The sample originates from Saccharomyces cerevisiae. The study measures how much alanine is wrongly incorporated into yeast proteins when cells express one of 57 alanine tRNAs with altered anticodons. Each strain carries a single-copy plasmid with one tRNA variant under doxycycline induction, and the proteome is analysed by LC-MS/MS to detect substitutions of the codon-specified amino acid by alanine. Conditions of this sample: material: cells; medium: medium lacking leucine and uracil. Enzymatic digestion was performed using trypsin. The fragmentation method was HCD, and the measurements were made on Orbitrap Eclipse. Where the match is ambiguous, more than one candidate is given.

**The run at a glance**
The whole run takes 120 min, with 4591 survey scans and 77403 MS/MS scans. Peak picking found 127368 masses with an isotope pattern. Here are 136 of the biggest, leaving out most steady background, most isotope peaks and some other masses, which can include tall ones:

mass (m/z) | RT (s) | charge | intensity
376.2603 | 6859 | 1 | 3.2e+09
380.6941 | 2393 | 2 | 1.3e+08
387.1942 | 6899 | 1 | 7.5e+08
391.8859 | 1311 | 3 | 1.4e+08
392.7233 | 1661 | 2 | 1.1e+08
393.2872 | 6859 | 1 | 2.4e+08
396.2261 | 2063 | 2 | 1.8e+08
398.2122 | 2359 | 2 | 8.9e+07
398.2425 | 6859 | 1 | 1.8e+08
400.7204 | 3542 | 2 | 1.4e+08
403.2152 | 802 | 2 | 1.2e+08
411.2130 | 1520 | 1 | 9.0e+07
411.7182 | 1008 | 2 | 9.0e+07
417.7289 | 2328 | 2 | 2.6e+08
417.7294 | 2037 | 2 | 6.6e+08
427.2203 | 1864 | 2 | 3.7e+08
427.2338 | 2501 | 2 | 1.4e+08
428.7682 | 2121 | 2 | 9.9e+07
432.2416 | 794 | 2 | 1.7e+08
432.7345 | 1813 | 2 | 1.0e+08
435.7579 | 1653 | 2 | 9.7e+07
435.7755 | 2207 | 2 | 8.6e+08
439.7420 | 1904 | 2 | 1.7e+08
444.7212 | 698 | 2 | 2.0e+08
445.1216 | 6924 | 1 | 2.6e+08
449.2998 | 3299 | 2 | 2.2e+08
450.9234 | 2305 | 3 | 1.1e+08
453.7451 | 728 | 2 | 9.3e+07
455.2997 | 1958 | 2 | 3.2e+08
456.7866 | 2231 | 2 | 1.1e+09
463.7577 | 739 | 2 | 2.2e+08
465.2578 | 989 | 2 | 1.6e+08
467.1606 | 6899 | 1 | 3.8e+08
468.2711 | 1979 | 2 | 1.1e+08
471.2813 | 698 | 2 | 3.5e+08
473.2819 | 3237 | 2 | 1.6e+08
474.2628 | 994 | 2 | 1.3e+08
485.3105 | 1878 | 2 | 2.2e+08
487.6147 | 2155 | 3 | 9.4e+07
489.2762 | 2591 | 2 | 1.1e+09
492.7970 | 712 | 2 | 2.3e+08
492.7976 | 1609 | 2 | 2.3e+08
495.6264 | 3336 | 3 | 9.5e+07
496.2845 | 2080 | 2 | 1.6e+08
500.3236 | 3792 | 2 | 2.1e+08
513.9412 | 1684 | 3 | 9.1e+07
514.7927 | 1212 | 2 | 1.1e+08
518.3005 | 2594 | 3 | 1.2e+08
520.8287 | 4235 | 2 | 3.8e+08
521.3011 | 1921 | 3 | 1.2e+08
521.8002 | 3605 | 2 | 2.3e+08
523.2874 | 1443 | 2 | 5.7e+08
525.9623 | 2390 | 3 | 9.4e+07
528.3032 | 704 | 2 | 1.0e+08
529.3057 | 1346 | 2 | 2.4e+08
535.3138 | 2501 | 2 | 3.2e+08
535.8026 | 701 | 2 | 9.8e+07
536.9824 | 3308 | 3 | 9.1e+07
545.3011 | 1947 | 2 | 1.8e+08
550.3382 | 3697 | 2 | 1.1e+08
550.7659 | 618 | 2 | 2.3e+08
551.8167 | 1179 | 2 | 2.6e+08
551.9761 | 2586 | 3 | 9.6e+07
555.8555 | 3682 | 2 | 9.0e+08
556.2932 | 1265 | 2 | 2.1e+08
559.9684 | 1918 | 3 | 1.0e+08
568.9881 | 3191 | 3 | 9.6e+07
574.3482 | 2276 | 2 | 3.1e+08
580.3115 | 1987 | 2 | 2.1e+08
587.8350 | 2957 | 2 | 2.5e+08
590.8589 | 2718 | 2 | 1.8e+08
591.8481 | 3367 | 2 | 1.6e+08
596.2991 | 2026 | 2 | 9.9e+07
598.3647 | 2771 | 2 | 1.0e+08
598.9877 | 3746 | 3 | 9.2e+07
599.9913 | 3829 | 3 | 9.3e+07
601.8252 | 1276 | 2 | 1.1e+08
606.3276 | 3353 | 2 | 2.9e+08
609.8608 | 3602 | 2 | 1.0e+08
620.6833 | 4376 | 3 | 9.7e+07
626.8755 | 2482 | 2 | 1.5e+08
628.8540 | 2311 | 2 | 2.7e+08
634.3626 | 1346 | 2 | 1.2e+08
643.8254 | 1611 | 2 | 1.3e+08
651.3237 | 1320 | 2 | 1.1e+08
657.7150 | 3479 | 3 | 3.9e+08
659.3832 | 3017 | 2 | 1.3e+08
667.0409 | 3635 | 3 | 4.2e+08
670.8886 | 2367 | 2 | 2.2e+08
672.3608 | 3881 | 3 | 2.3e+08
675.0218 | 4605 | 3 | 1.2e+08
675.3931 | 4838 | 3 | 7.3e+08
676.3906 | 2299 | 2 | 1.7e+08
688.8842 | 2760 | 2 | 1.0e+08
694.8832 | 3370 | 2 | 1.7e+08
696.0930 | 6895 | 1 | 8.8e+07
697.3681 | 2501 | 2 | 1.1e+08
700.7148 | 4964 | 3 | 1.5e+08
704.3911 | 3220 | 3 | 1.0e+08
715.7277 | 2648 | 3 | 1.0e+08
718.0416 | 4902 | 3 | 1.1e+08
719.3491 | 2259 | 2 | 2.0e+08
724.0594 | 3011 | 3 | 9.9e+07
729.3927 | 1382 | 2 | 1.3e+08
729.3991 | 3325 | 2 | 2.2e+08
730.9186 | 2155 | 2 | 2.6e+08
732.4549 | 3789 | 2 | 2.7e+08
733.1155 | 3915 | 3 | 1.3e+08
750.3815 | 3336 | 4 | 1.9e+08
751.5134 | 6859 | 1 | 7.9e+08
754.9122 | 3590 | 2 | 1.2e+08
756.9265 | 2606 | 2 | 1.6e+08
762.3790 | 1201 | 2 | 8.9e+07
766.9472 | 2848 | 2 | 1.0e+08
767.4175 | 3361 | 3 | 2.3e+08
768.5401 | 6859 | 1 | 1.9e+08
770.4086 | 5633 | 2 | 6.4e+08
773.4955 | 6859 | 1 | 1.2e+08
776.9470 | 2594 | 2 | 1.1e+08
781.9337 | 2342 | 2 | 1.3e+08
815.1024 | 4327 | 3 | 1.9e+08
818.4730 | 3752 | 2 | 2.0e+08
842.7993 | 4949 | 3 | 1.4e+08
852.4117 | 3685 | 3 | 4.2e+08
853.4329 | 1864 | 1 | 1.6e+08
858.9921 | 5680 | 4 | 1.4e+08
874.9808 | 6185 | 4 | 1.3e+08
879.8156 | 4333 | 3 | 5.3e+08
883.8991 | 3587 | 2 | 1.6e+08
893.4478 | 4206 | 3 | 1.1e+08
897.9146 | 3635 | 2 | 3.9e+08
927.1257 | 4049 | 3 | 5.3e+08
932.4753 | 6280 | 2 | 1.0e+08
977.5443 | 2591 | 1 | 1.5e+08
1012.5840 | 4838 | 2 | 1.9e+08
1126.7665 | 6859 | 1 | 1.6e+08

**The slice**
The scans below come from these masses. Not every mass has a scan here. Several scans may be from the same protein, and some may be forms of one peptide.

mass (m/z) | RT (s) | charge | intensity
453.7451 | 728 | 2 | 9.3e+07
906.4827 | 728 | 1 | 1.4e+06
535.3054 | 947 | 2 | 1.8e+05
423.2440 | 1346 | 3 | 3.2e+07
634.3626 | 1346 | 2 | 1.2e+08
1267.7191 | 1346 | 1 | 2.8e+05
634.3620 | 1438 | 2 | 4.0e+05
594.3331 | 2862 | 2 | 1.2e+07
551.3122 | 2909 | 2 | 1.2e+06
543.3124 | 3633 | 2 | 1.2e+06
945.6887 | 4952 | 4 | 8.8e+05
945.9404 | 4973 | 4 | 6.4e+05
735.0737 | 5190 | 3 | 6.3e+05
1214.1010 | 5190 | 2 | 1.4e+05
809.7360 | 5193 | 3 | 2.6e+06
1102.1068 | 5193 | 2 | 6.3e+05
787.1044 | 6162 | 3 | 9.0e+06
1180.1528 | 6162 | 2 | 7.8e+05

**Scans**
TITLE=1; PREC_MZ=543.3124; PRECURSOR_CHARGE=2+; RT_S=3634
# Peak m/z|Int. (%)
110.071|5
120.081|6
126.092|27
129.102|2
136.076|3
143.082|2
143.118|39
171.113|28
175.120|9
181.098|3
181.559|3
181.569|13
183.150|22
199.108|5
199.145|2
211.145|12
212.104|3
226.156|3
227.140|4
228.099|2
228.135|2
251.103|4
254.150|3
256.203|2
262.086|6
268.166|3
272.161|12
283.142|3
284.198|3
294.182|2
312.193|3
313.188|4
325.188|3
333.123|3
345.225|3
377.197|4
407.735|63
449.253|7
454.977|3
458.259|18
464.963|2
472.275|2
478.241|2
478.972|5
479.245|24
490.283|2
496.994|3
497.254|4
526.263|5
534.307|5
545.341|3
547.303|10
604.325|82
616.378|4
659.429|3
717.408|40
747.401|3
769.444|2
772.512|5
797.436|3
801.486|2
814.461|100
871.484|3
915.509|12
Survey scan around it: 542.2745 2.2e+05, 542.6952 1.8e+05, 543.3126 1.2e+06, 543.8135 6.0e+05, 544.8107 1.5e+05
Ranked matches:
#1 GITPLGGLMAR 99%
Source protein: Homocitrate synthase, mitochondrial (LYS21, Q12122) (or a close relative)
Marked peaks: {"175.120": "y(1)", "377.197": "y(3)", "490.283": "y(4)", "547.303": "y(5)", "604.325": "y(6)", "717.408": "y(7)", "814.461": "y(8)", "407.735": "y(8)++", "915.509": "y(9)", "458.259": "y(9)++", "171.113": "b(2)", "272.161": "b(3)", "797.436": "y(8)-NH3", "449.253": "y(9)-H2O++", "254.150": "b(3)-H2O", "143.118": "a(2)", "534.307": "precursor-H2O++", "181.098": "int(TP-H2O)", "183.150": "int(PL-CO)", "199.108": "int(TP)", "211.145": "int(PL)", "228.135": "int(LGG)", "268.166": "int(PLG)", "294.182": "int(ITP-H2O)", "312.193": "int(ITP)", "325.188": "int(PLGG)"}

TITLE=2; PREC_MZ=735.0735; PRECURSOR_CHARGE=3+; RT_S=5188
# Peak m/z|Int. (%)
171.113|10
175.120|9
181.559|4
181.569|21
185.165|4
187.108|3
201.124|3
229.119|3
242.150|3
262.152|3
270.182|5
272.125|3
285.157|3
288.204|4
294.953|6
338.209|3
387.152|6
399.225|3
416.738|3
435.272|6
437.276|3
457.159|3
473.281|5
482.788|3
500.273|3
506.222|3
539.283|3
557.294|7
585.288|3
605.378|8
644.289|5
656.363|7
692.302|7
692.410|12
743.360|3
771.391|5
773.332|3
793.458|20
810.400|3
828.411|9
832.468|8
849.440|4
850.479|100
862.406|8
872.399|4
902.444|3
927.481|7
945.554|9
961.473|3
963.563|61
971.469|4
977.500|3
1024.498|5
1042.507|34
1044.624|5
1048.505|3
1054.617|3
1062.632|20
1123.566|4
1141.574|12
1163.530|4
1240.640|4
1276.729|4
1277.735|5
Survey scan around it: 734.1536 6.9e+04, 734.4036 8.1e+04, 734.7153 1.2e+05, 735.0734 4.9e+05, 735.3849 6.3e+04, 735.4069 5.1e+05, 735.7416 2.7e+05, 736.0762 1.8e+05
Ranked matches:
#1 VAVETGVDGVDVVIGTSK(+42.01)FLR 99%
Source protein: Homocitrate synthase, mitochondrial (LYS21, Q12122) (or a close relative)
Marked peaks: {"175.120": "y(1)", "288.204": "y(2)", "435.272": "y(3)", "605.378": "y(4)", "692.410": "y(5)", "793.458": "y(6)", "850.479": "y(7)", "963.563": "y(8)", "1062.632": "y(9)", "1276.729": "y(11)", "171.113": "b(2)", "270.182": "b(3)", "399.225": "b(4)", "500.273": "b(5)", "557.294": "b(6)", "656.363": "b(7)", "771.391": "b(8)", "828.411": "b(9)", "927.481": "b(10)", "1042.507": "b(11)", "1141.574": "b(12)", "1240.640": "b(13)", "832.468": "y(7)-H2O", "416.738": "y(7)-H2O++", "945.554": "y(8)-H2O", "473.281": "y(8)-H2O++", "1044.624": "y(9)-H2O", "539.283": "b(6)-H2O", "810.400": "b(9)-H2O", "1024.498": "b(11)-H2O", "1123.566": "b(12)-H2O", "201.124": "int(VE-CO)", "229.119": "int(VE)", "272.125": "int(GVD)", "387.152": "int(DGVD)", "1277.735": "y(11) isotope"}

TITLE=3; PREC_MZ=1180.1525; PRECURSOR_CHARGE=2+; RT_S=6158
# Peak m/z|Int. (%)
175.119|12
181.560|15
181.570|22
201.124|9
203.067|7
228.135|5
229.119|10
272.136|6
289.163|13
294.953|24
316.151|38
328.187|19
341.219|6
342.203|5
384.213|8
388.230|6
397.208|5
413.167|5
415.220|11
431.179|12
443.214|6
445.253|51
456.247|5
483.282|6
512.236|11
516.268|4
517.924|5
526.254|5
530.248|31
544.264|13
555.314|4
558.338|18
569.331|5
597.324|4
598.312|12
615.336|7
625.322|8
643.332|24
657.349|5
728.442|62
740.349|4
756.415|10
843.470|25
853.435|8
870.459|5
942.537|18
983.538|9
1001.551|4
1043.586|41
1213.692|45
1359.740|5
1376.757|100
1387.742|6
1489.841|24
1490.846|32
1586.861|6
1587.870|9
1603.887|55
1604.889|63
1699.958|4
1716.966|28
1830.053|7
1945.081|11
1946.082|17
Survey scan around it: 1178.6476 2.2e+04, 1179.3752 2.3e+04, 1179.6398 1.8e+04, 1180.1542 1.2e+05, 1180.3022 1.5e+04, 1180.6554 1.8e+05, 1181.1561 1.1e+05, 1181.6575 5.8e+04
Ranked matches:
#1 SDLVDLLNIYK(+42.01)TVDK(+42.01)IGVNR 90%
Source protein: Homocitrate synthase, mitochondrial (LYS21, Q12122) (or a close relative)
Marked peaks: {"175.119": "y(1)", "289.163": "y(2)", "388.230": "y(3)", "445.253": "y(4)", "558.338": "y(5)", "728.442": "y(6)", "843.470": "y(7)", "942.537": "y(8)", "1043.586": "y(9)", "1213.692": "y(10)", "1376.757": "y(11)", "1489.841": "y(12)", "1603.887": "y(13)", "1716.966": "y(14)", "1830.053": "y(15)", "1945.081": "y(16)", "203.067": "b(2)", "316.151": "b(3)", "415.220": "b(4)", "530.248": "b(5)", "643.332": "b(6)", "756.415": "b(7)", "870.459": "b(8)", "983.538": "b(9)", "272.136": "y(2)-NH3", "1359.740": "y(11)-NH3", "1586.861": "y(13)-NH3", "397.208": "b(4)-H2O", "512.236": "b(5)-H2O", "625.322": "b(6)-H2O", "853.435": "b(8)-NH3", "615.336": "a(6)", "201.124": "int(TV)", "228.135": "int(LN)", "229.119": "int(DL)", "328.187": "int(DLV)", "341.219": "int(LLN)", "342.203": "int(DLL)", "443.214": "int(DLVD)", "456.247": "int(DLLN)", "1490.846": "y(12) isotope", "1587.870": "y(13)-NH3 isotope", "1604.889": "y(13) isotope", "1946.082": "y(16) isotope"}

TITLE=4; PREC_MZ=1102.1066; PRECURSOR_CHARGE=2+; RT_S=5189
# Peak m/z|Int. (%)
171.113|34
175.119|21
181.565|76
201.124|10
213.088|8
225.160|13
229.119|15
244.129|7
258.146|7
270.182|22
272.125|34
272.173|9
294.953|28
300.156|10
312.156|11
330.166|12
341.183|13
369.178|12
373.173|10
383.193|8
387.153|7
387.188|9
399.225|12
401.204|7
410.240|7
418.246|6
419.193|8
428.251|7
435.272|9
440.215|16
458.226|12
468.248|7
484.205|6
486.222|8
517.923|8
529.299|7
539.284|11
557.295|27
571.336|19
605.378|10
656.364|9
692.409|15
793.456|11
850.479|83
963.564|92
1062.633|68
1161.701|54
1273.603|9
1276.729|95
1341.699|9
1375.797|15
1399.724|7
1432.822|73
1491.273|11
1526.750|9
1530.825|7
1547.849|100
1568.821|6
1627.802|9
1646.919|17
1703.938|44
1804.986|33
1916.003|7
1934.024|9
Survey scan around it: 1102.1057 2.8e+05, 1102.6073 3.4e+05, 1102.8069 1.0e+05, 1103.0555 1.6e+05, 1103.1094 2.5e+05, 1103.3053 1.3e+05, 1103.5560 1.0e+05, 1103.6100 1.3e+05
The same neutral mass as scan 2, in a different charge state and at about the same time. Recurring here: scan 2's y(3), y(4), y(5), y(6), y(7), y(8), y(9) and y(11).
Ranked matches:
#1 VAVETGVDGVDVVIGTSK(+42.01)FLR 99%
Source protein: Homocitrate synthase, mitochondrial (LYS21, Q12122) (or a close relative)
Marked peaks: {"175.119": "y(1)", "435.272": "y(3)", "605.378": "y(4)", "692.409": "y(5)", "793.456": "y(6)", "850.479": "y(7)", "963.564": "y(8)", "1062.633": "y(9)", "1161.701": "y(10)", "1276.729": "y(11)", "1375.797": "y(12)", "1432.822": "y(13)", "1547.849": "y(14)", "1646.919": "y(15)", "1703.938": "y(16)", "1804.986": "y(17)", "1934.024": "y(18)", "171.113": "b(2)", "270.182": "b(3)", "399.225": "b(4)", "557.295": "b(6)", "656.364": "b(7)", "1916.003": "b(19)", "418.246": "y(3)-NH3", "1530.825": "y(14)-NH3", "539.284": "b(6)-H2O", "529.299": "a(6)", "201.124": "int(VE-CO)", "229.119": "int(VE)", "258.146": "int(SK(+42.01))", "272.125": "int(GVD)", "300.156": "int(AVE)", "312.156": "int(VET-H2O)", "330.166": "int(VET)", "373.173": "int(TGVD)", "387.153": "int(DGVD)", "387.188": "int(VETG)", "401.204": "int(AVET)"}

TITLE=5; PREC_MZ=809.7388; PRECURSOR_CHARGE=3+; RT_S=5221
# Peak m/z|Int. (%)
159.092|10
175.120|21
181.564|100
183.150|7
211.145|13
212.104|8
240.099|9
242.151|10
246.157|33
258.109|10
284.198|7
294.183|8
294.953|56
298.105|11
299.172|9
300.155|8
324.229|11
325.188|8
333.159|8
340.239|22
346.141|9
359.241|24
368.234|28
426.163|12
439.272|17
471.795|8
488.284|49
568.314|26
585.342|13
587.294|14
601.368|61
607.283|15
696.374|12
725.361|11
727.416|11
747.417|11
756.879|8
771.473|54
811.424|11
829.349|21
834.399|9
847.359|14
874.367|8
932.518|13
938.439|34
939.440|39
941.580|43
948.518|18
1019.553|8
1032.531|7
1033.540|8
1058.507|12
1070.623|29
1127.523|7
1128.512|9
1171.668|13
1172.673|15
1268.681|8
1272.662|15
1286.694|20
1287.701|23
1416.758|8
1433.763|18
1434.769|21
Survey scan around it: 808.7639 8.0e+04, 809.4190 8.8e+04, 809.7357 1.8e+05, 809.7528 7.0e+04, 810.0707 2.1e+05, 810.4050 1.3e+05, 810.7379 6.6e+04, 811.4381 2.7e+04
Ranked matches:
#1 EGEQFANAFFDTEK(+42.01)K(+42.01)IEIAR 90%
Source protein: Homocitrate synthase, mitochondrial (LYS21, Q12122) (or a close relative)
Marked peaks: {"175.120": "y(1)", "246.157": "y(2)", "359.241": "y(3)", "488.284": "y(4)", "601.368": "y(5)", "771.473": "y(6)", "941.580": "y(7)", "1070.623": "y(8)", "1171.668": "y(9)", "1286.694": "y(10)", "1433.763": "y(11)", "847.359": "b(8)", "1268.681": "y(10)-H2O", "298.105": "b(3)-H2O", "426.163": "b(4)-H2O", "829.349": "b(8)-H2O", "333.159": "int(FAN)", "1172.673": "y(9) isotope", "1287.701": "y(10) isotope", "1434.769": "y(11) isotope"}

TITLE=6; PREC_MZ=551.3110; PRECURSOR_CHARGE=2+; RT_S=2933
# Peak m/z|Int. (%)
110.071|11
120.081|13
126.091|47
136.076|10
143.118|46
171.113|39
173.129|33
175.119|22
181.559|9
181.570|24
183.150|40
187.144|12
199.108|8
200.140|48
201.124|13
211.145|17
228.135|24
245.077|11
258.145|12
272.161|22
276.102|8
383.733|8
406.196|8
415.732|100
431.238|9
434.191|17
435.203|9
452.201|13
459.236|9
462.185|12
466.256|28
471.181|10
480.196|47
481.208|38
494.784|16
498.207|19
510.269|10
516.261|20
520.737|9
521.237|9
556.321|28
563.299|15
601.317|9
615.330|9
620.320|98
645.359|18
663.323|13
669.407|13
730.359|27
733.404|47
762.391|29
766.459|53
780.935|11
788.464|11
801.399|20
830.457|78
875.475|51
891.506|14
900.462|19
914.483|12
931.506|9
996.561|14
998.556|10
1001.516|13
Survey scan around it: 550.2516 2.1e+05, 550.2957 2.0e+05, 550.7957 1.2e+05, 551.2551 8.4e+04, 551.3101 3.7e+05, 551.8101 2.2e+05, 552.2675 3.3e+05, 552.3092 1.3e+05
Against scan 1, this peptide measures about 16.00 Da heavier. Shared peaks include that scan's b(2), b(3) and y(1). Shifted by that mass, divided by the ion's charge: that scan's y(5) to 563.299, y(6) to 620.320, y(7) to 733.404, y(8) to 830.457, y(8)++ to 415.732.
Ranked matches:
#1 GITPLGGLM(+15.99)AR 99%
Source protein: Homocitrate synthase, mitochondrial (LYS21, Q12122) (or a close relative)
Marked peaks: {"175.119": "y(1)", "563.299": "y(5)", "620.320": "y(6)", "733.404": "y(7)", "830.457": "y(8)", "415.732": "y(8)++", "931.506": "y(9)", "466.256": "y(9)++", "171.113": "b(2)", "272.161": "b(3)", "556.321": "y(6)-CH4SO", "669.407": "y(7)-CH4SO", "766.459": "y(8)-CH4SO", "383.733": "y(8)-CH4SO++", "914.483": "y(9)-NH3", "143.118": "a(2)", "228.135": "int(LGG)"}

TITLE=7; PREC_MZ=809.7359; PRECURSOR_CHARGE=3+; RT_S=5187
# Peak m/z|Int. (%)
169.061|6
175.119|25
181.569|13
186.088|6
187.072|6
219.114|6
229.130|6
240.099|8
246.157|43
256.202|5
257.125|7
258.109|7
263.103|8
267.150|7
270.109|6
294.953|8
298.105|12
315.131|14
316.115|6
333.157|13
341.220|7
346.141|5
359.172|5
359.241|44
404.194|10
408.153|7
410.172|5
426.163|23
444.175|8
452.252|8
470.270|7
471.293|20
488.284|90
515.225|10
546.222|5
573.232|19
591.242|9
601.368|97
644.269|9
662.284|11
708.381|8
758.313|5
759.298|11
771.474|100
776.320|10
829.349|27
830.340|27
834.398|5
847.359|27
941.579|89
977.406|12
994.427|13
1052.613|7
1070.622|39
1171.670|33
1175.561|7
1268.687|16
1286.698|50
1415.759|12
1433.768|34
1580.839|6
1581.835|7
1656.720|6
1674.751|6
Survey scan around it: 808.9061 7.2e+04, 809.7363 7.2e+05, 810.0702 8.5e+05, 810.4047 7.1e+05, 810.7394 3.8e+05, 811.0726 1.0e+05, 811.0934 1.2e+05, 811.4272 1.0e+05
Same precursor as scan 5. Shared peaks include scan 5's y(4), y(5), y(6), y(7), y(8), y(9), y(10) and y(11).
Ranked matches:
#1 EGEQFANAFFDTEK(+42.01)K(+42.01)IEIAR 90%
Source protein: Homocitrate synthase, mitochondrial (LYS21, Q12122) (or a close relative)
Marked peaks: {"175.119": "y(1)", "246.157": "y(2)", "359.241": "y(3)", "488.284": "y(4)", "601.368": "y(5)", "771.474": "y(6)", "941.579": "y(7)", "471.293": "y(7)++", "1070.622": "y(8)", "1171.670": "y(9)", "1286.698": "y(10)", "1433.768": "y(11)", "1580.839": "y(12)", "187.072": "b(2)", "316.115": "b(3)", "444.175": "b(4)", "591.242": "b(5)", "662.284": "b(6)", "776.320": "b(7)", "847.359": "b(8)", "994.427": "b(9)", "1656.720": "b(14)", "229.130": "y(2)-NH3", "470.270": "y(4)-H2O", "1052.613": "y(8)-H2O", "1268.687": "y(10)-H2O", "1415.759": "y(11)-H2O", "708.381": "y(11)-H2O++", "169.061": "b(2)-H2O", "298.105": "b(3)-H2O", "426.163": "b(4)-H2O", "573.232": "b(5)-H2O", "644.269": "b(6)-H2O", "758.313": "b(7)-H2O", "759.298": "b(7)-NH3", "829.349": "b(8)-H2O", "830.340": "b(8)-NH3", "977.406": "b(9)-NH3", "186.088": "int(AN)", "219.114": "int(FA)", "240.099": "int(EQ-H2O)", "257.125": "int(ANA)", "258.109": "int(EQ)", "263.103": "int(FD)", "315.131": "int(GEQ)", "333.157": "int(FAN)", "341.220": "int(K(+42.01)K(+42.01))", "404.194": "int(FANA)", "410.172": "int(FFD)", "1581.835": "y(12) isotope"}

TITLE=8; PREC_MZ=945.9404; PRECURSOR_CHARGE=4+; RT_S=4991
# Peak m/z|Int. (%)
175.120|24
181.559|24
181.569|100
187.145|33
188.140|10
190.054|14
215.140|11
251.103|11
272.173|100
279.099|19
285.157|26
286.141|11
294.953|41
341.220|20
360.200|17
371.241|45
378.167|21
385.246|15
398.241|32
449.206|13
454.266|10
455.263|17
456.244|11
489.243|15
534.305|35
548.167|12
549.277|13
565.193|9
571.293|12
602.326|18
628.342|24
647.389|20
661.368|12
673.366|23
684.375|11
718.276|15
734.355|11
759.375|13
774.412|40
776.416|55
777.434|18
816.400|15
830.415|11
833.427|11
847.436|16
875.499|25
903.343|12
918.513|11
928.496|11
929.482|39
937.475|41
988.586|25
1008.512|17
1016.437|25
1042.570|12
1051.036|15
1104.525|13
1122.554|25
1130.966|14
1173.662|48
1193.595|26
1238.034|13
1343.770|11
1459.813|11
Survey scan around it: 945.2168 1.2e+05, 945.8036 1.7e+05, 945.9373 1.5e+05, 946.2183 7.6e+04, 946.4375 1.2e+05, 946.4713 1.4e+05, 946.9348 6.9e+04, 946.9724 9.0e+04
Ranked matches:
#1 TLK(+42.01)SVVSC(+57.02)DIEC(+57.02)HFHNDTGC(+57.02)AIANAYTALEGGAR at M+1 80%
#2 TLK(+42.01)SVVSC(+57.02)DIEC(+57.02)HFHN(+0.98)DTGC(+57.02)AIANAYTALEGGAR 5%
Source protein: Homocitrate synthase, mitochondrial (LYS21, Q12122) (or a close relative)
Marked peaks, taking the likeliest candidate: {"175.120": "y(1)", "360.200": "y(4)", "489.243": "y(5)", "602.326": "y(6)", "673.366": "y(7)", "774.412": "y(8)", "937.475": "y(9)", "1008.512": "y(10)", "1122.554": "y(11)", "1193.595": "y(12)", "215.140": "b(2)", "385.246": "b(3)", "454.266": "b(4)-H2O", "187.145": "a(2)"}

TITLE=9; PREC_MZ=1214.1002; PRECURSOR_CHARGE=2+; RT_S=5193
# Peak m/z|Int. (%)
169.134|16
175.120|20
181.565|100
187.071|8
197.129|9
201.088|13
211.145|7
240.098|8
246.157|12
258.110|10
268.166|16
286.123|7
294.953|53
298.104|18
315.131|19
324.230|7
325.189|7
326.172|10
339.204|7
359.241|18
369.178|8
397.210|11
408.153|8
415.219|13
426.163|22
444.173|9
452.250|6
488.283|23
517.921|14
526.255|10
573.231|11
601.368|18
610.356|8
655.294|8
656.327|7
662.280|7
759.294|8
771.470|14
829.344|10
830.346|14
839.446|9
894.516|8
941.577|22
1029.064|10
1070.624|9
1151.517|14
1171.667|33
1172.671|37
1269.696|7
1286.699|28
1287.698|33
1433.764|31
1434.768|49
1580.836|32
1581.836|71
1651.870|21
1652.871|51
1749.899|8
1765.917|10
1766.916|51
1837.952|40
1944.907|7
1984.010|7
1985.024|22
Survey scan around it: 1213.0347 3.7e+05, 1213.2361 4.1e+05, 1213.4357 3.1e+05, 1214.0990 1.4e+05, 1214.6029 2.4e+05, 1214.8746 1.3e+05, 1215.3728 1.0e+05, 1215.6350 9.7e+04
Same neutral mass as scan 7, in a different charge state and at about the same time. The peaks in common include scan 7's y(5), y(6), y(7), y(8), y(9), y(10), y(11) and y(12).
Ranked matches:
#1 EGEQFANAFFDTEK(+42.01)K(+42.01)IEIAR 90%
Source protein: Homocitrate synthase, mitochondrial (LYS21, Q12122) (or a close relative)
Marked peaks: {"175.120": "y(1)", "246.157": "y(2)", "359.241": "y(3)", "488.283": "y(4)", "601.368": "y(5)", "771.470": "y(6)", "941.577": "y(7)", "1070.624": "y(8)", "1171.667": "y(9)", "1286.699": "y(10)", "1433.764": "y(11)", "1580.836": "y(12)", "1651.870": "y(13)", "1765.917": "y(14)", "1984.010": "y(16)", "187.071": "b(2)", "444.173": "b(4)", "662.280": "b(6)", "298.104": "b(3)-H2O", "426.163": "b(4)-H2O", "573.231": "b(5)-H2O", "759.294": "b(7)-NH3", "829.344": "b(8)-H2O", "315.131": "int(GEQ)", "1172.671": "y(9) isotope", "1287.698": "y(10) isotope", "1434.768": "y(11) isotope"}

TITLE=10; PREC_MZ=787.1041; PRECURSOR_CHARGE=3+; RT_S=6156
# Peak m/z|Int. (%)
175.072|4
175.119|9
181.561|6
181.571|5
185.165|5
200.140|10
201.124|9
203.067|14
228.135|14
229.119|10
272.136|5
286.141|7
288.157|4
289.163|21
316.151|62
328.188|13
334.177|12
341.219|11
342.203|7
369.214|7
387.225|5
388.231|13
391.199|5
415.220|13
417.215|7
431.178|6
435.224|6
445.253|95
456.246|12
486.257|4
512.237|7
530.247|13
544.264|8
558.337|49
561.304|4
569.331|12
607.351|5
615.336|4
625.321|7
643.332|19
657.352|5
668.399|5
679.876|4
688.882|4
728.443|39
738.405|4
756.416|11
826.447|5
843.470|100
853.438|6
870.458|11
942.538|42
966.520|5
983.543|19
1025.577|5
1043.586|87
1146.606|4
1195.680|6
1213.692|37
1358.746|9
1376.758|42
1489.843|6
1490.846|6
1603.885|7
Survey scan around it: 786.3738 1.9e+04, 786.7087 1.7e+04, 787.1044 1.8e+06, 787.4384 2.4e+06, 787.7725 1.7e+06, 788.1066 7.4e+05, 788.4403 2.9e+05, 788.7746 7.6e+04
The same neutral mass as scan 3, at another charge and at about the same time. Shared peaks include that scan's y(6), y(7), y(8), y(9), y(10), y(11), y(12) and y(13).
Ranked matches:
#1 SDLVDLLNIYK(+42.01)TVDK(+42.01)IGVNR 90%
Source protein: Homocitrate synthase, mitochondrial (LYS21, Q12122) (or a close relative)
Marked peaks: {"175.119": "y(1)", "289.163": "y(2)", "388.231": "y(3)", "445.253": "y(4)", "558.337": "y(5)", "728.443": "y(6)", "843.470": "y(7)", "942.538": "y(8)", "1043.586": "y(9)", "1213.692": "y(10)", "607.351": "y(10)++", "1376.758": "y(11)", "688.882": "y(11)++", "1489.843": "y(12)", "1603.885": "y(13)", "203.067": "b(2)", "316.151": "b(3)", "415.220": "b(4)", "530.247": "b(5)", "643.332": "b(6)", "756.416": "b(7)", "870.458": "b(8)", "983.543": "b(9)", "1146.606": "b(10)", "272.136": "y(2)-NH3", "826.447": "y(7)-NH3", "1025.577": "y(9)-H2O", "1195.680": "y(10)-H2O", "1358.746": "y(11)-H2O", "679.876": "y(11)-H2O++", "512.237": "b(5)-H2O", "625.321": "b(6)-H2O", "738.405": "b(7)-H2O", "853.438": "b(8)-NH3", "966.520": "b(9)-NH3", "175.072": "a(2)", "288.157": "a(3)", "387.225": "a(4)", "615.336": "a(6)", "200.140": "int(LN-CO)", "201.124": "int(TV)", "228.135": "int(LN)", "229.119": "int(DL)", "286.141": "int(DK(+42.01))", "328.188": "int(DLV)", "334.177": "int(YK(+42.01))", "341.219": "int(LLN)", "342.203": "int(DLL)", "391.199": "int(NIY)", "417.215": "int(YK(+42.01)T-H2O)", "435.224": "int(YK(+42.01)T)", "456.246": "int(DLLN)", "486.257": "int(K(+42.01)TVD)", "561.304": "int(NIYK(+42.01))", "1490.846": "y(12) isotope"}

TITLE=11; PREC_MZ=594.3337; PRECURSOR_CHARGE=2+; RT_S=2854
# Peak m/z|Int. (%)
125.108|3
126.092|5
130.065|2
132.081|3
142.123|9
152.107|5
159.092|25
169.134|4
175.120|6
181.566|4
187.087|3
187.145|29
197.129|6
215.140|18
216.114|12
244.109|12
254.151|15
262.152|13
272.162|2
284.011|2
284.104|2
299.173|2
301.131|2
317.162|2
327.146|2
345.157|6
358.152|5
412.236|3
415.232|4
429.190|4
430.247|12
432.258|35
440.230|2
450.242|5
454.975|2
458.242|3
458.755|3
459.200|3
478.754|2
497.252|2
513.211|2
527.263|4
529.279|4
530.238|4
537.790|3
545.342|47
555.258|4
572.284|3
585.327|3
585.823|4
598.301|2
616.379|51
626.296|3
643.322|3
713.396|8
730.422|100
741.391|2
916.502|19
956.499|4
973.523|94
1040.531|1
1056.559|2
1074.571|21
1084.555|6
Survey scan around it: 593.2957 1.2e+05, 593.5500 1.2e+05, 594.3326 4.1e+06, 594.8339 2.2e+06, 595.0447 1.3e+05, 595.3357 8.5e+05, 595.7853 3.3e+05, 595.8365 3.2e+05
Ranked matches:
#1 LTGWNAIK(+42.01)SR 99%
Source protein: Homocitrate synthase, mitochondrial (LYS21, Q12122)
Marked peaks: {"175.120": "y(1)", "262.152": "y(2)", "432.258": "y(3)", "545.342": "y(4)", "616.379": "y(5)", "730.422": "y(6)", "916.502": "y(7)", "458.755": "y(7)++", "973.523": "y(8)", "1074.571": "y(9)", "537.790": "y(9)++", "215.140": "b(2)", "272.162": "b(3)", "458.242": "b(4)", "572.284": "b(5)", "643.322": "b(6)", "415.232": "y(3)-NH3", "713.396": "y(6)-NH3", "450.242": "y(7)-NH3++", "956.499": "y(8)-NH3", "478.754": "y(8)-NH3++", "1056.559": "y(9)-H2O", "529.279": "y(9)-NH3++", "197.129": "b(2)-H2O", "254.151": "b(3)-H2O", "440.230": "b(4)-H2O", "555.258": "b(5)-NH3", "626.296": "b(6)-NH3", "187.145": "a(2)", "430.247": "a(4)", "585.327": "precursor-H2O++", "585.823": "precursor-NH3++", "216.114": "int(GW-CO)", "244.109": "int(GW)", "299.173": "int(NAI)", "301.131": "int(WN)", "327.146": "int(TGW-H2O)", "345.157": "int(TGW)", "358.152": "int(GWN)", "429.190": "int(GWNA)", "459.200": "int(TGWN)", "126.092": "Imm-K(ac)-NH3", "159.092": "Imm-W"}

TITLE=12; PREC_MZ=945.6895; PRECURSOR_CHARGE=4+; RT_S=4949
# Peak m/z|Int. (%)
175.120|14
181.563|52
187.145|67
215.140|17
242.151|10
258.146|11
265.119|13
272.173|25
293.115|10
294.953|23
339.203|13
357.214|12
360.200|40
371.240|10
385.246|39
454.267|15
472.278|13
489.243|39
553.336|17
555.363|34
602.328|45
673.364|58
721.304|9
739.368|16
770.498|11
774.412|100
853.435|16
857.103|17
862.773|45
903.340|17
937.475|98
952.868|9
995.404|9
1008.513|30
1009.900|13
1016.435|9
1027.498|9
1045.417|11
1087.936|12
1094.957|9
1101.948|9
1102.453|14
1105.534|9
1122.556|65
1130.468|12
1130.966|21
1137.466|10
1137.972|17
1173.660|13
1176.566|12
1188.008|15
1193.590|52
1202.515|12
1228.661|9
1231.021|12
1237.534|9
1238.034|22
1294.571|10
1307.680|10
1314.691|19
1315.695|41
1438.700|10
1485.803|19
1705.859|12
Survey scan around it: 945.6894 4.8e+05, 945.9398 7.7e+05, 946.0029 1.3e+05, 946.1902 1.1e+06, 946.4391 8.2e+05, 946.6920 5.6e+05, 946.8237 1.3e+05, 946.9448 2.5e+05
Ranked matches:
#1 TLK(+42.01)SVVSC(+57.02)DIEC(+57.02)HFHNDTGC(+57.02)AIANAYTALEGGAR 90%
Source protein: Homocitrate synthase, mitochondrial (LYS21, Q12122) (or a close relative)
Marked peaks: {"175.120": "y(1)", "360.200": "y(4)", "489.243": "y(5)", "602.328": "y(6)", "673.364": "y(7)", "774.412": "y(8)", "937.475": "y(9)", "1008.513": "y(10)", "1122.556": "y(11)", "1193.590": "y(12)", "215.140": "b(2)", "385.246": "b(3)", "472.278": "b(4)", "1237.534": "b(21)++", "1105.534": "y(11)-NH3", "1176.566": "y(12)-NH3", "454.267": "b(4)-H2O", "553.336": "b(5)-H2O", "187.145": "a(2)", "258.146": "int(K(+42.01)S)", "265.119": "int(YT)", "339.203": "int(K(+42.01)SV-H2O)", "357.214": "int(K(+42.01)SV)", "1238.034": "b(21)++ isotope"}

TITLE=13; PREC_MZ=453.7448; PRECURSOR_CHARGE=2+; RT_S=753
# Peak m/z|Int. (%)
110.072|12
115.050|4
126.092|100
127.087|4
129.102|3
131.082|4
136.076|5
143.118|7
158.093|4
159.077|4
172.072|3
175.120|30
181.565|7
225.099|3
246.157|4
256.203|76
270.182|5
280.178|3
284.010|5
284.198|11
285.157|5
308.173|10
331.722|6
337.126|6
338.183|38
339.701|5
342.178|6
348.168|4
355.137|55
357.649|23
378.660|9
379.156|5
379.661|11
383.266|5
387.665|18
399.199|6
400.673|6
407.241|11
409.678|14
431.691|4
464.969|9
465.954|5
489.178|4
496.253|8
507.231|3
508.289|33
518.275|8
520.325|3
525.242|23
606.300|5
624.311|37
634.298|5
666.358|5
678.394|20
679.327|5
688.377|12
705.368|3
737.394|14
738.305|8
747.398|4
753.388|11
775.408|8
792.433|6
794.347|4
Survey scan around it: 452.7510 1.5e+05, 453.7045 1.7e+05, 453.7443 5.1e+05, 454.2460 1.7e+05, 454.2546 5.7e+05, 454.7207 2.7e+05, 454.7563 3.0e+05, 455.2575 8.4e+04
Ranked matches:
#1 GGNK(+42.01)K(+42.01)YR 90%
Source protein: Small ribosomal subunit protein eS8A (RPS8A, P0CX39)
Marked peaks: {"175.120": "y(1)", "338.183": "y(2)", "508.289": "y(3)", "678.394": "y(4)", "339.701": "y(4)++", "792.433": "y(5)", "115.050": "b(2)", "399.199": "b(4)", "285.157": "b(5)++", "158.093": "y(1)-NH3", "775.408": "y(5)-NH3", "342.178": "int(GNK(+42.01))", "126.092": "Imm-K(ac)-NH3", "136.076": "Imm-Y", "143.118": "Imm-K(ac)"}

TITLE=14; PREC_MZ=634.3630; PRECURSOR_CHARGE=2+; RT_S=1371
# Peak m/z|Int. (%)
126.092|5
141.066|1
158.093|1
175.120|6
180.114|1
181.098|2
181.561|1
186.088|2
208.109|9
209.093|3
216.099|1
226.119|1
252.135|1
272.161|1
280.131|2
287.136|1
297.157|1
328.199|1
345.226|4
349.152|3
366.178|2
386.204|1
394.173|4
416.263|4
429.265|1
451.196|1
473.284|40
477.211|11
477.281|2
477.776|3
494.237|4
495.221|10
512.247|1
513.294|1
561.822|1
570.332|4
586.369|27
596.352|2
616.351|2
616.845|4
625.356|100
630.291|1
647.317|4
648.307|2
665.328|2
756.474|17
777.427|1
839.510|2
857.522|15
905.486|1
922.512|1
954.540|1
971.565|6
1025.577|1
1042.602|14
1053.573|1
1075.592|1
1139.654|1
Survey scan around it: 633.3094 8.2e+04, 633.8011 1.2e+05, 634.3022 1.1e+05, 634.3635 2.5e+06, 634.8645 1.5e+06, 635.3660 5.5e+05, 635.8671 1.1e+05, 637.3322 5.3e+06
Ranked matches:
#1 QPANTK(+42.01)IGAK(+42.01)R 90%
Source protein: Small ribosomal subunit protein eS8A (RPS8A, P0CX39)
Marked peaks: {"175.120": "y(1)", "345.226": "y(2)", "416.263": "y(3)", "473.284": "y(4)", "586.369": "y(5)", "756.474": "y(6)", "857.522": "y(7)", "429.265": "y(7)++", "971.565": "y(8)", "1042.602": "y(9)", "1139.654": "y(10)", "570.332": "y(10)++", "226.119": "b(2)", "297.157": "b(3)", "512.247": "b(5)", "158.093": "y(1)-NH3", "328.199": "y(2)-NH3", "839.510": "y(7)-H2O", "954.540": "y(8)-NH3", "477.281": "y(8)-H2O++", "477.776": "y(8)-NH3++", "1025.577": "y(9)-NH3", "513.294": "y(9)-NH3++", "561.822": "y(10)-NH3++", "208.109": "b(2)-H2O", "209.093": "b(2)-NH3", "280.131": "b(3)-NH3", "394.173": "b(4)-NH3", "494.237": "b(5)-H2O", "495.221": "b(5)-NH3", "665.328": "b(6)-NH3", "777.427": "b(7)-H2O", "905.486": "b(9)-H2O", "1075.592": "b(10)-H2O", "625.356": "precursor-H2O++", "186.088": "int(AN)", "216.099": "int(NT)", "272.161": "int(TK(+42.01))", "287.136": "int(ANT)", "386.204": "int(NTK(+42.01))", "126.092": "Imm-K(ac)-NH3"}

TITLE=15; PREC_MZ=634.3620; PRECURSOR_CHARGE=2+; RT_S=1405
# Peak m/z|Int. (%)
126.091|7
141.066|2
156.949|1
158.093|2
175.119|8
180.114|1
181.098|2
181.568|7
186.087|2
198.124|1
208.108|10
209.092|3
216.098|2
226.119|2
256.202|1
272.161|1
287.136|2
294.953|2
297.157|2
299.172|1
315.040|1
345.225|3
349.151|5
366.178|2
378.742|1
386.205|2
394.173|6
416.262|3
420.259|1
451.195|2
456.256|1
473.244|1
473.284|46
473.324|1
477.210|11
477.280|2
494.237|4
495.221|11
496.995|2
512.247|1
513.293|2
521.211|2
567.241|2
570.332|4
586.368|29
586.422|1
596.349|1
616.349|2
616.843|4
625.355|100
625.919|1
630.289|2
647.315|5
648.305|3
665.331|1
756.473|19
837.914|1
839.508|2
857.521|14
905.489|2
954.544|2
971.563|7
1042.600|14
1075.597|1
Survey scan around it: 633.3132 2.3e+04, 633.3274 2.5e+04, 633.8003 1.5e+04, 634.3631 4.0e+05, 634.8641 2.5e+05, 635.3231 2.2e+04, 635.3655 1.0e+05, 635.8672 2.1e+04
Same precursor as scan 14. Shared peaks include that scan's y(3), y(4), y(5), y(6), y(7), y(8), y(9) and y(10)++.
Ranked matches:
#1 QPANTK(+42.01)IGAK(+42.01)R 90%
Source protein: Small ribosomal subunit protein eS8A (RPS8A, P0CX39)
Marked peaks: {"175.119": "y(1)", "345.225": "y(2)", "416.262": "y(3)", "473.284": "y(4)", "586.368": "y(5)", "756.473": "y(6)", "378.742": "y(6)++", "857.521": "y(7)", "971.563": "y(8)", "1042.600": "y(9)", "570.332": "y(10)++", "226.119": "b(2)", "297.157": "b(3)", "512.247": "b(5)", "158.093": "y(1)-NH3", "456.256": "y(4)-NH3", "839.508": "y(7)-H2O", "420.259": "y(7)-H2O++", "954.544": "y(8)-NH3", "477.280": "y(8)-H2O++", "513.293": "y(9)-NH3++", "208.108": "b(2)-H2O", "209.092": "b(2)-NH3", "394.173": "b(4)-NH3", "494.237": "b(5)-H2O", "495.221": "b(5)-NH3", "665.331": "b(6)-NH3", "905.489": "b(9)-H2O", "1075.597": "b(10)-H2O", "198.124": "a(2)", "625.355": "precursor-H2O++", "186.087": "int(AN)", "216.098": "int(NT)", "272.161": "int(TK(+42.01))", "287.136": "int(ANT)", "299.172": "int(GAK(+42.01))", "386.205": "int(NTK(+42.01))", "126.091": "Imm-K(ac)-NH3"}

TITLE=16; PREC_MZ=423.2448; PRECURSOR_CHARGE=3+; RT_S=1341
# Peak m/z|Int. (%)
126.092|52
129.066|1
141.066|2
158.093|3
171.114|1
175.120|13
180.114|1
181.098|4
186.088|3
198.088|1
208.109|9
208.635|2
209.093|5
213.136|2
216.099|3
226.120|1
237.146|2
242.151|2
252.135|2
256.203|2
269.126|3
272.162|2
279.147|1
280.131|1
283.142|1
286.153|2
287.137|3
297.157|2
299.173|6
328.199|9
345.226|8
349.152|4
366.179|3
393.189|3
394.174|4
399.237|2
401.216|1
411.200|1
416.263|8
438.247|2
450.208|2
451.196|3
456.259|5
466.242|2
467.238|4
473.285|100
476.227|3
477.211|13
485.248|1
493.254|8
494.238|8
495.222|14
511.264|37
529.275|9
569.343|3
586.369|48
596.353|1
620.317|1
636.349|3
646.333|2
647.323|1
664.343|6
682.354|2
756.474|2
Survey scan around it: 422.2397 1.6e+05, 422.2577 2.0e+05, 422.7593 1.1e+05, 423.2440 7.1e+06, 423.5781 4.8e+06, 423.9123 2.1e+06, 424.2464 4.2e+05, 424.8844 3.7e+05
The same neutral mass as scan 14, in a different charge state. Recurring here: scan 14's b(2), b(3), y(1), y(2), y(3), y(4), y(5) and y(6).
Ranked matches:
#1 QPANTK(+42.01)IGAK(+42.01)R 90%
Source protein: Small ribosomal subunit protein eS8A (RPS8A, P0CX39)
Marked peaks: {"175.120": "y(1)", "345.226": "y(2)", "416.263": "y(3)", "208.635": "y(3)++", "473.285": "y(4)", "237.146": "y(4)++", "586.369": "y(5)", "756.474": "y(6)", "226.120": "b(2)", "297.157": "b(3)", "411.200": "b(4)", "682.354": "b(6)", "158.093": "y(1)-NH3", "328.199": "y(2)-NH3", "399.237": "y(3)-NH3", "456.259": "y(4)-NH3", "569.343": "y(5)-NH3", "208.109": "b(2)-H2O", "209.093": "b(2)-NH3", "279.147": "b(3)-H2O", "280.131": "b(3)-NH3", "393.189": "b(4)-H2O", "394.174": "b(4)-NH3", "494.238": "b(5)-H2O", "495.222": "b(5)-NH3", "664.343": "b(6)-H2O", "129.066": "int(GA)", "171.114": "int(IG)", "186.088": "int(AN)", "198.088": "int(NT-H2O)", "216.099": "int(NT)", "242.151": "int(AK(+42.01))", "269.126": "int(ANT-H2O)", "272.162": "int(TK(+42.01))", "283.142": "int(PAN)", "287.137": "int(ANT)", "299.173": "int(GAK(+42.01))", "126.092": "Imm-K(ac)-NH3"}

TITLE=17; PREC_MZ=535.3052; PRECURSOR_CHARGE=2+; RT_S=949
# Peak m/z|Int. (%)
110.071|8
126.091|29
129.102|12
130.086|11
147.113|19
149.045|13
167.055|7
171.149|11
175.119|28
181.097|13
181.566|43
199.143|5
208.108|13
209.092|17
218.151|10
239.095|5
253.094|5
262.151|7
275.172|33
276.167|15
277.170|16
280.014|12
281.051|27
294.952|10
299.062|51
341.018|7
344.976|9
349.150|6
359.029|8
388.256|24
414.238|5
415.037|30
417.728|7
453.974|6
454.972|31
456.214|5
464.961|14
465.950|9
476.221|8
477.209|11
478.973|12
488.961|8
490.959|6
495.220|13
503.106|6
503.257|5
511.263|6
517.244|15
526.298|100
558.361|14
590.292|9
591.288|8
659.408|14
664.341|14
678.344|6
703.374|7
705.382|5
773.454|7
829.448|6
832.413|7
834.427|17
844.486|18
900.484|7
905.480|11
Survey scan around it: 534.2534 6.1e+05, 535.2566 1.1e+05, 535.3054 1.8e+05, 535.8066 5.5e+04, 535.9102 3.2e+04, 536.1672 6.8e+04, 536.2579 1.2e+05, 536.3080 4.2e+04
Against scan 15, the neutral mass is about 198.11 Da lighter. Shifted by that mass: that scan's y(2) to 147.113 (y(1) here), y(3) to 218.151 (y(2) here), y(4) to 275.172 (y(3) here), y(5) to 388.256 (y(4) here), y(6) to 558.361 (y(5) here).
Ranked matches:
#1 QPANTK(+42.01)IGAK 99%
Source protein: Small ribosomal subunit protein eS8A (RPS8A, P0CX39)
Marked peaks: {"147.113": "y(1)", "218.151": "y(2)", "275.172": "y(3)", "388.256": "y(4)", "558.361": "y(5)", "659.408": "y(6)", "773.454": "y(7)", "844.486": "y(8)", "129.102": "y(1)-H2O", "130.086": "y(1)-NH3", "414.238": "y(8)-NH3++", "208.108": "b(2)-H2O", "209.092": "b(2)-NH3", "495.220": "b(5)-NH3", "664.341": "b(6)-H2O", "417.728": "b(8)-H2O++", "905.480": "b(9)-H2O", "526.298": "precursor-H2O++", "126.091": "Imm-K(ac)-NH3"}

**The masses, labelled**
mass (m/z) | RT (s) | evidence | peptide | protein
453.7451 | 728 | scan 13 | GGNK(+42.01)K(+42.01)YR | RPS8A
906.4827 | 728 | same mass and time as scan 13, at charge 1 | GGNK(+42.01)K(+42.01)YR | RPS8A
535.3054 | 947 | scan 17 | QPANTK(+42.01)IGAK | RPS8A
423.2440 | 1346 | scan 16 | QPANTK(+42.01)IGAK(+42.01)R | RPS8A
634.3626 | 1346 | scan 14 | QPANTK(+42.01)IGAK(+42.01)R | RPS8A
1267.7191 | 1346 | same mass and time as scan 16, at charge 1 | QPANTK(+42.01)IGAK(+42.01)R | RPS8A
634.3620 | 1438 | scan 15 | QPANTK(+42.01)IGAK(+42.01)R | RPS8A
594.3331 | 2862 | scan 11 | LTGWNAIK(+42.01)SR | LYS21
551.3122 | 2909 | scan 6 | GITPLGGLM(+15.99)AR | LYS21 (or a close relative)
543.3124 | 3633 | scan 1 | GITPLGGLMAR | LYS21 (or a close relative)
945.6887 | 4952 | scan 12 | TLK(+42.01)SVVSC(+57.02)DIEC(+57.02)HFHNDTGC(+57.02)AIANAYTALEGGAR | LYS21 (or a close relative)
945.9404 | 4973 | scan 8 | TLK(+42.01)SVVSC(+57.02)DIEC(+57.02)HFHNDTGC(+57.02)AIANAYTALEGGAR at M+1 (uncertain) | LYS21 (or a close relative)
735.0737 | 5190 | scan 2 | VAVETGVDGVDVVIGTSK(+42.01)FLR | LYS21 (or a close relative)
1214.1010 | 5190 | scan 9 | EGEQFANAFFDTEK(+42.01)K(+42.01)IEIAR | LYS21 (or a close relative)
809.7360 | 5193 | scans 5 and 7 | EGEQFANAFFDTEK(+42.01)K(+42.01)IEIAR | LYS21 (or a close relative)
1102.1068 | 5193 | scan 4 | VAVETGVDGVDVVIGTSK(+42.01)FLR | LYS21 (or a close relative)
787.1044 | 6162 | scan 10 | SDLVDLLNIYK(+42.01)TVDK(+42.01)IGVNR | LYS21 (or a close relative)
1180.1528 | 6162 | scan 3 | SDLVDLLNIYK(+42.01)TVDK(+42.01)IGVNR | LYS21 (or a close relative)

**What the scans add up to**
- Scans 1, 2, 3, 4, 5, 6, 7, 8, 9, 10, 11 and 12: 6 peptides of Homocitrate synthase, mitochondrial (LYS21, Q12122). These scans cover residues 46-65, 115-135, 174-193, 214-247, 261-271 and 354-363 of its 440 residues. 5 of the peptides could also come from a close relative.
- Scans 13, 14, 15, 16 and 17: 3 peptides of Small ribosomal subunit protein eS8A (RPS8A, P0CX39). These scans cover residues 32-42 and 50-56 of its 200 residues.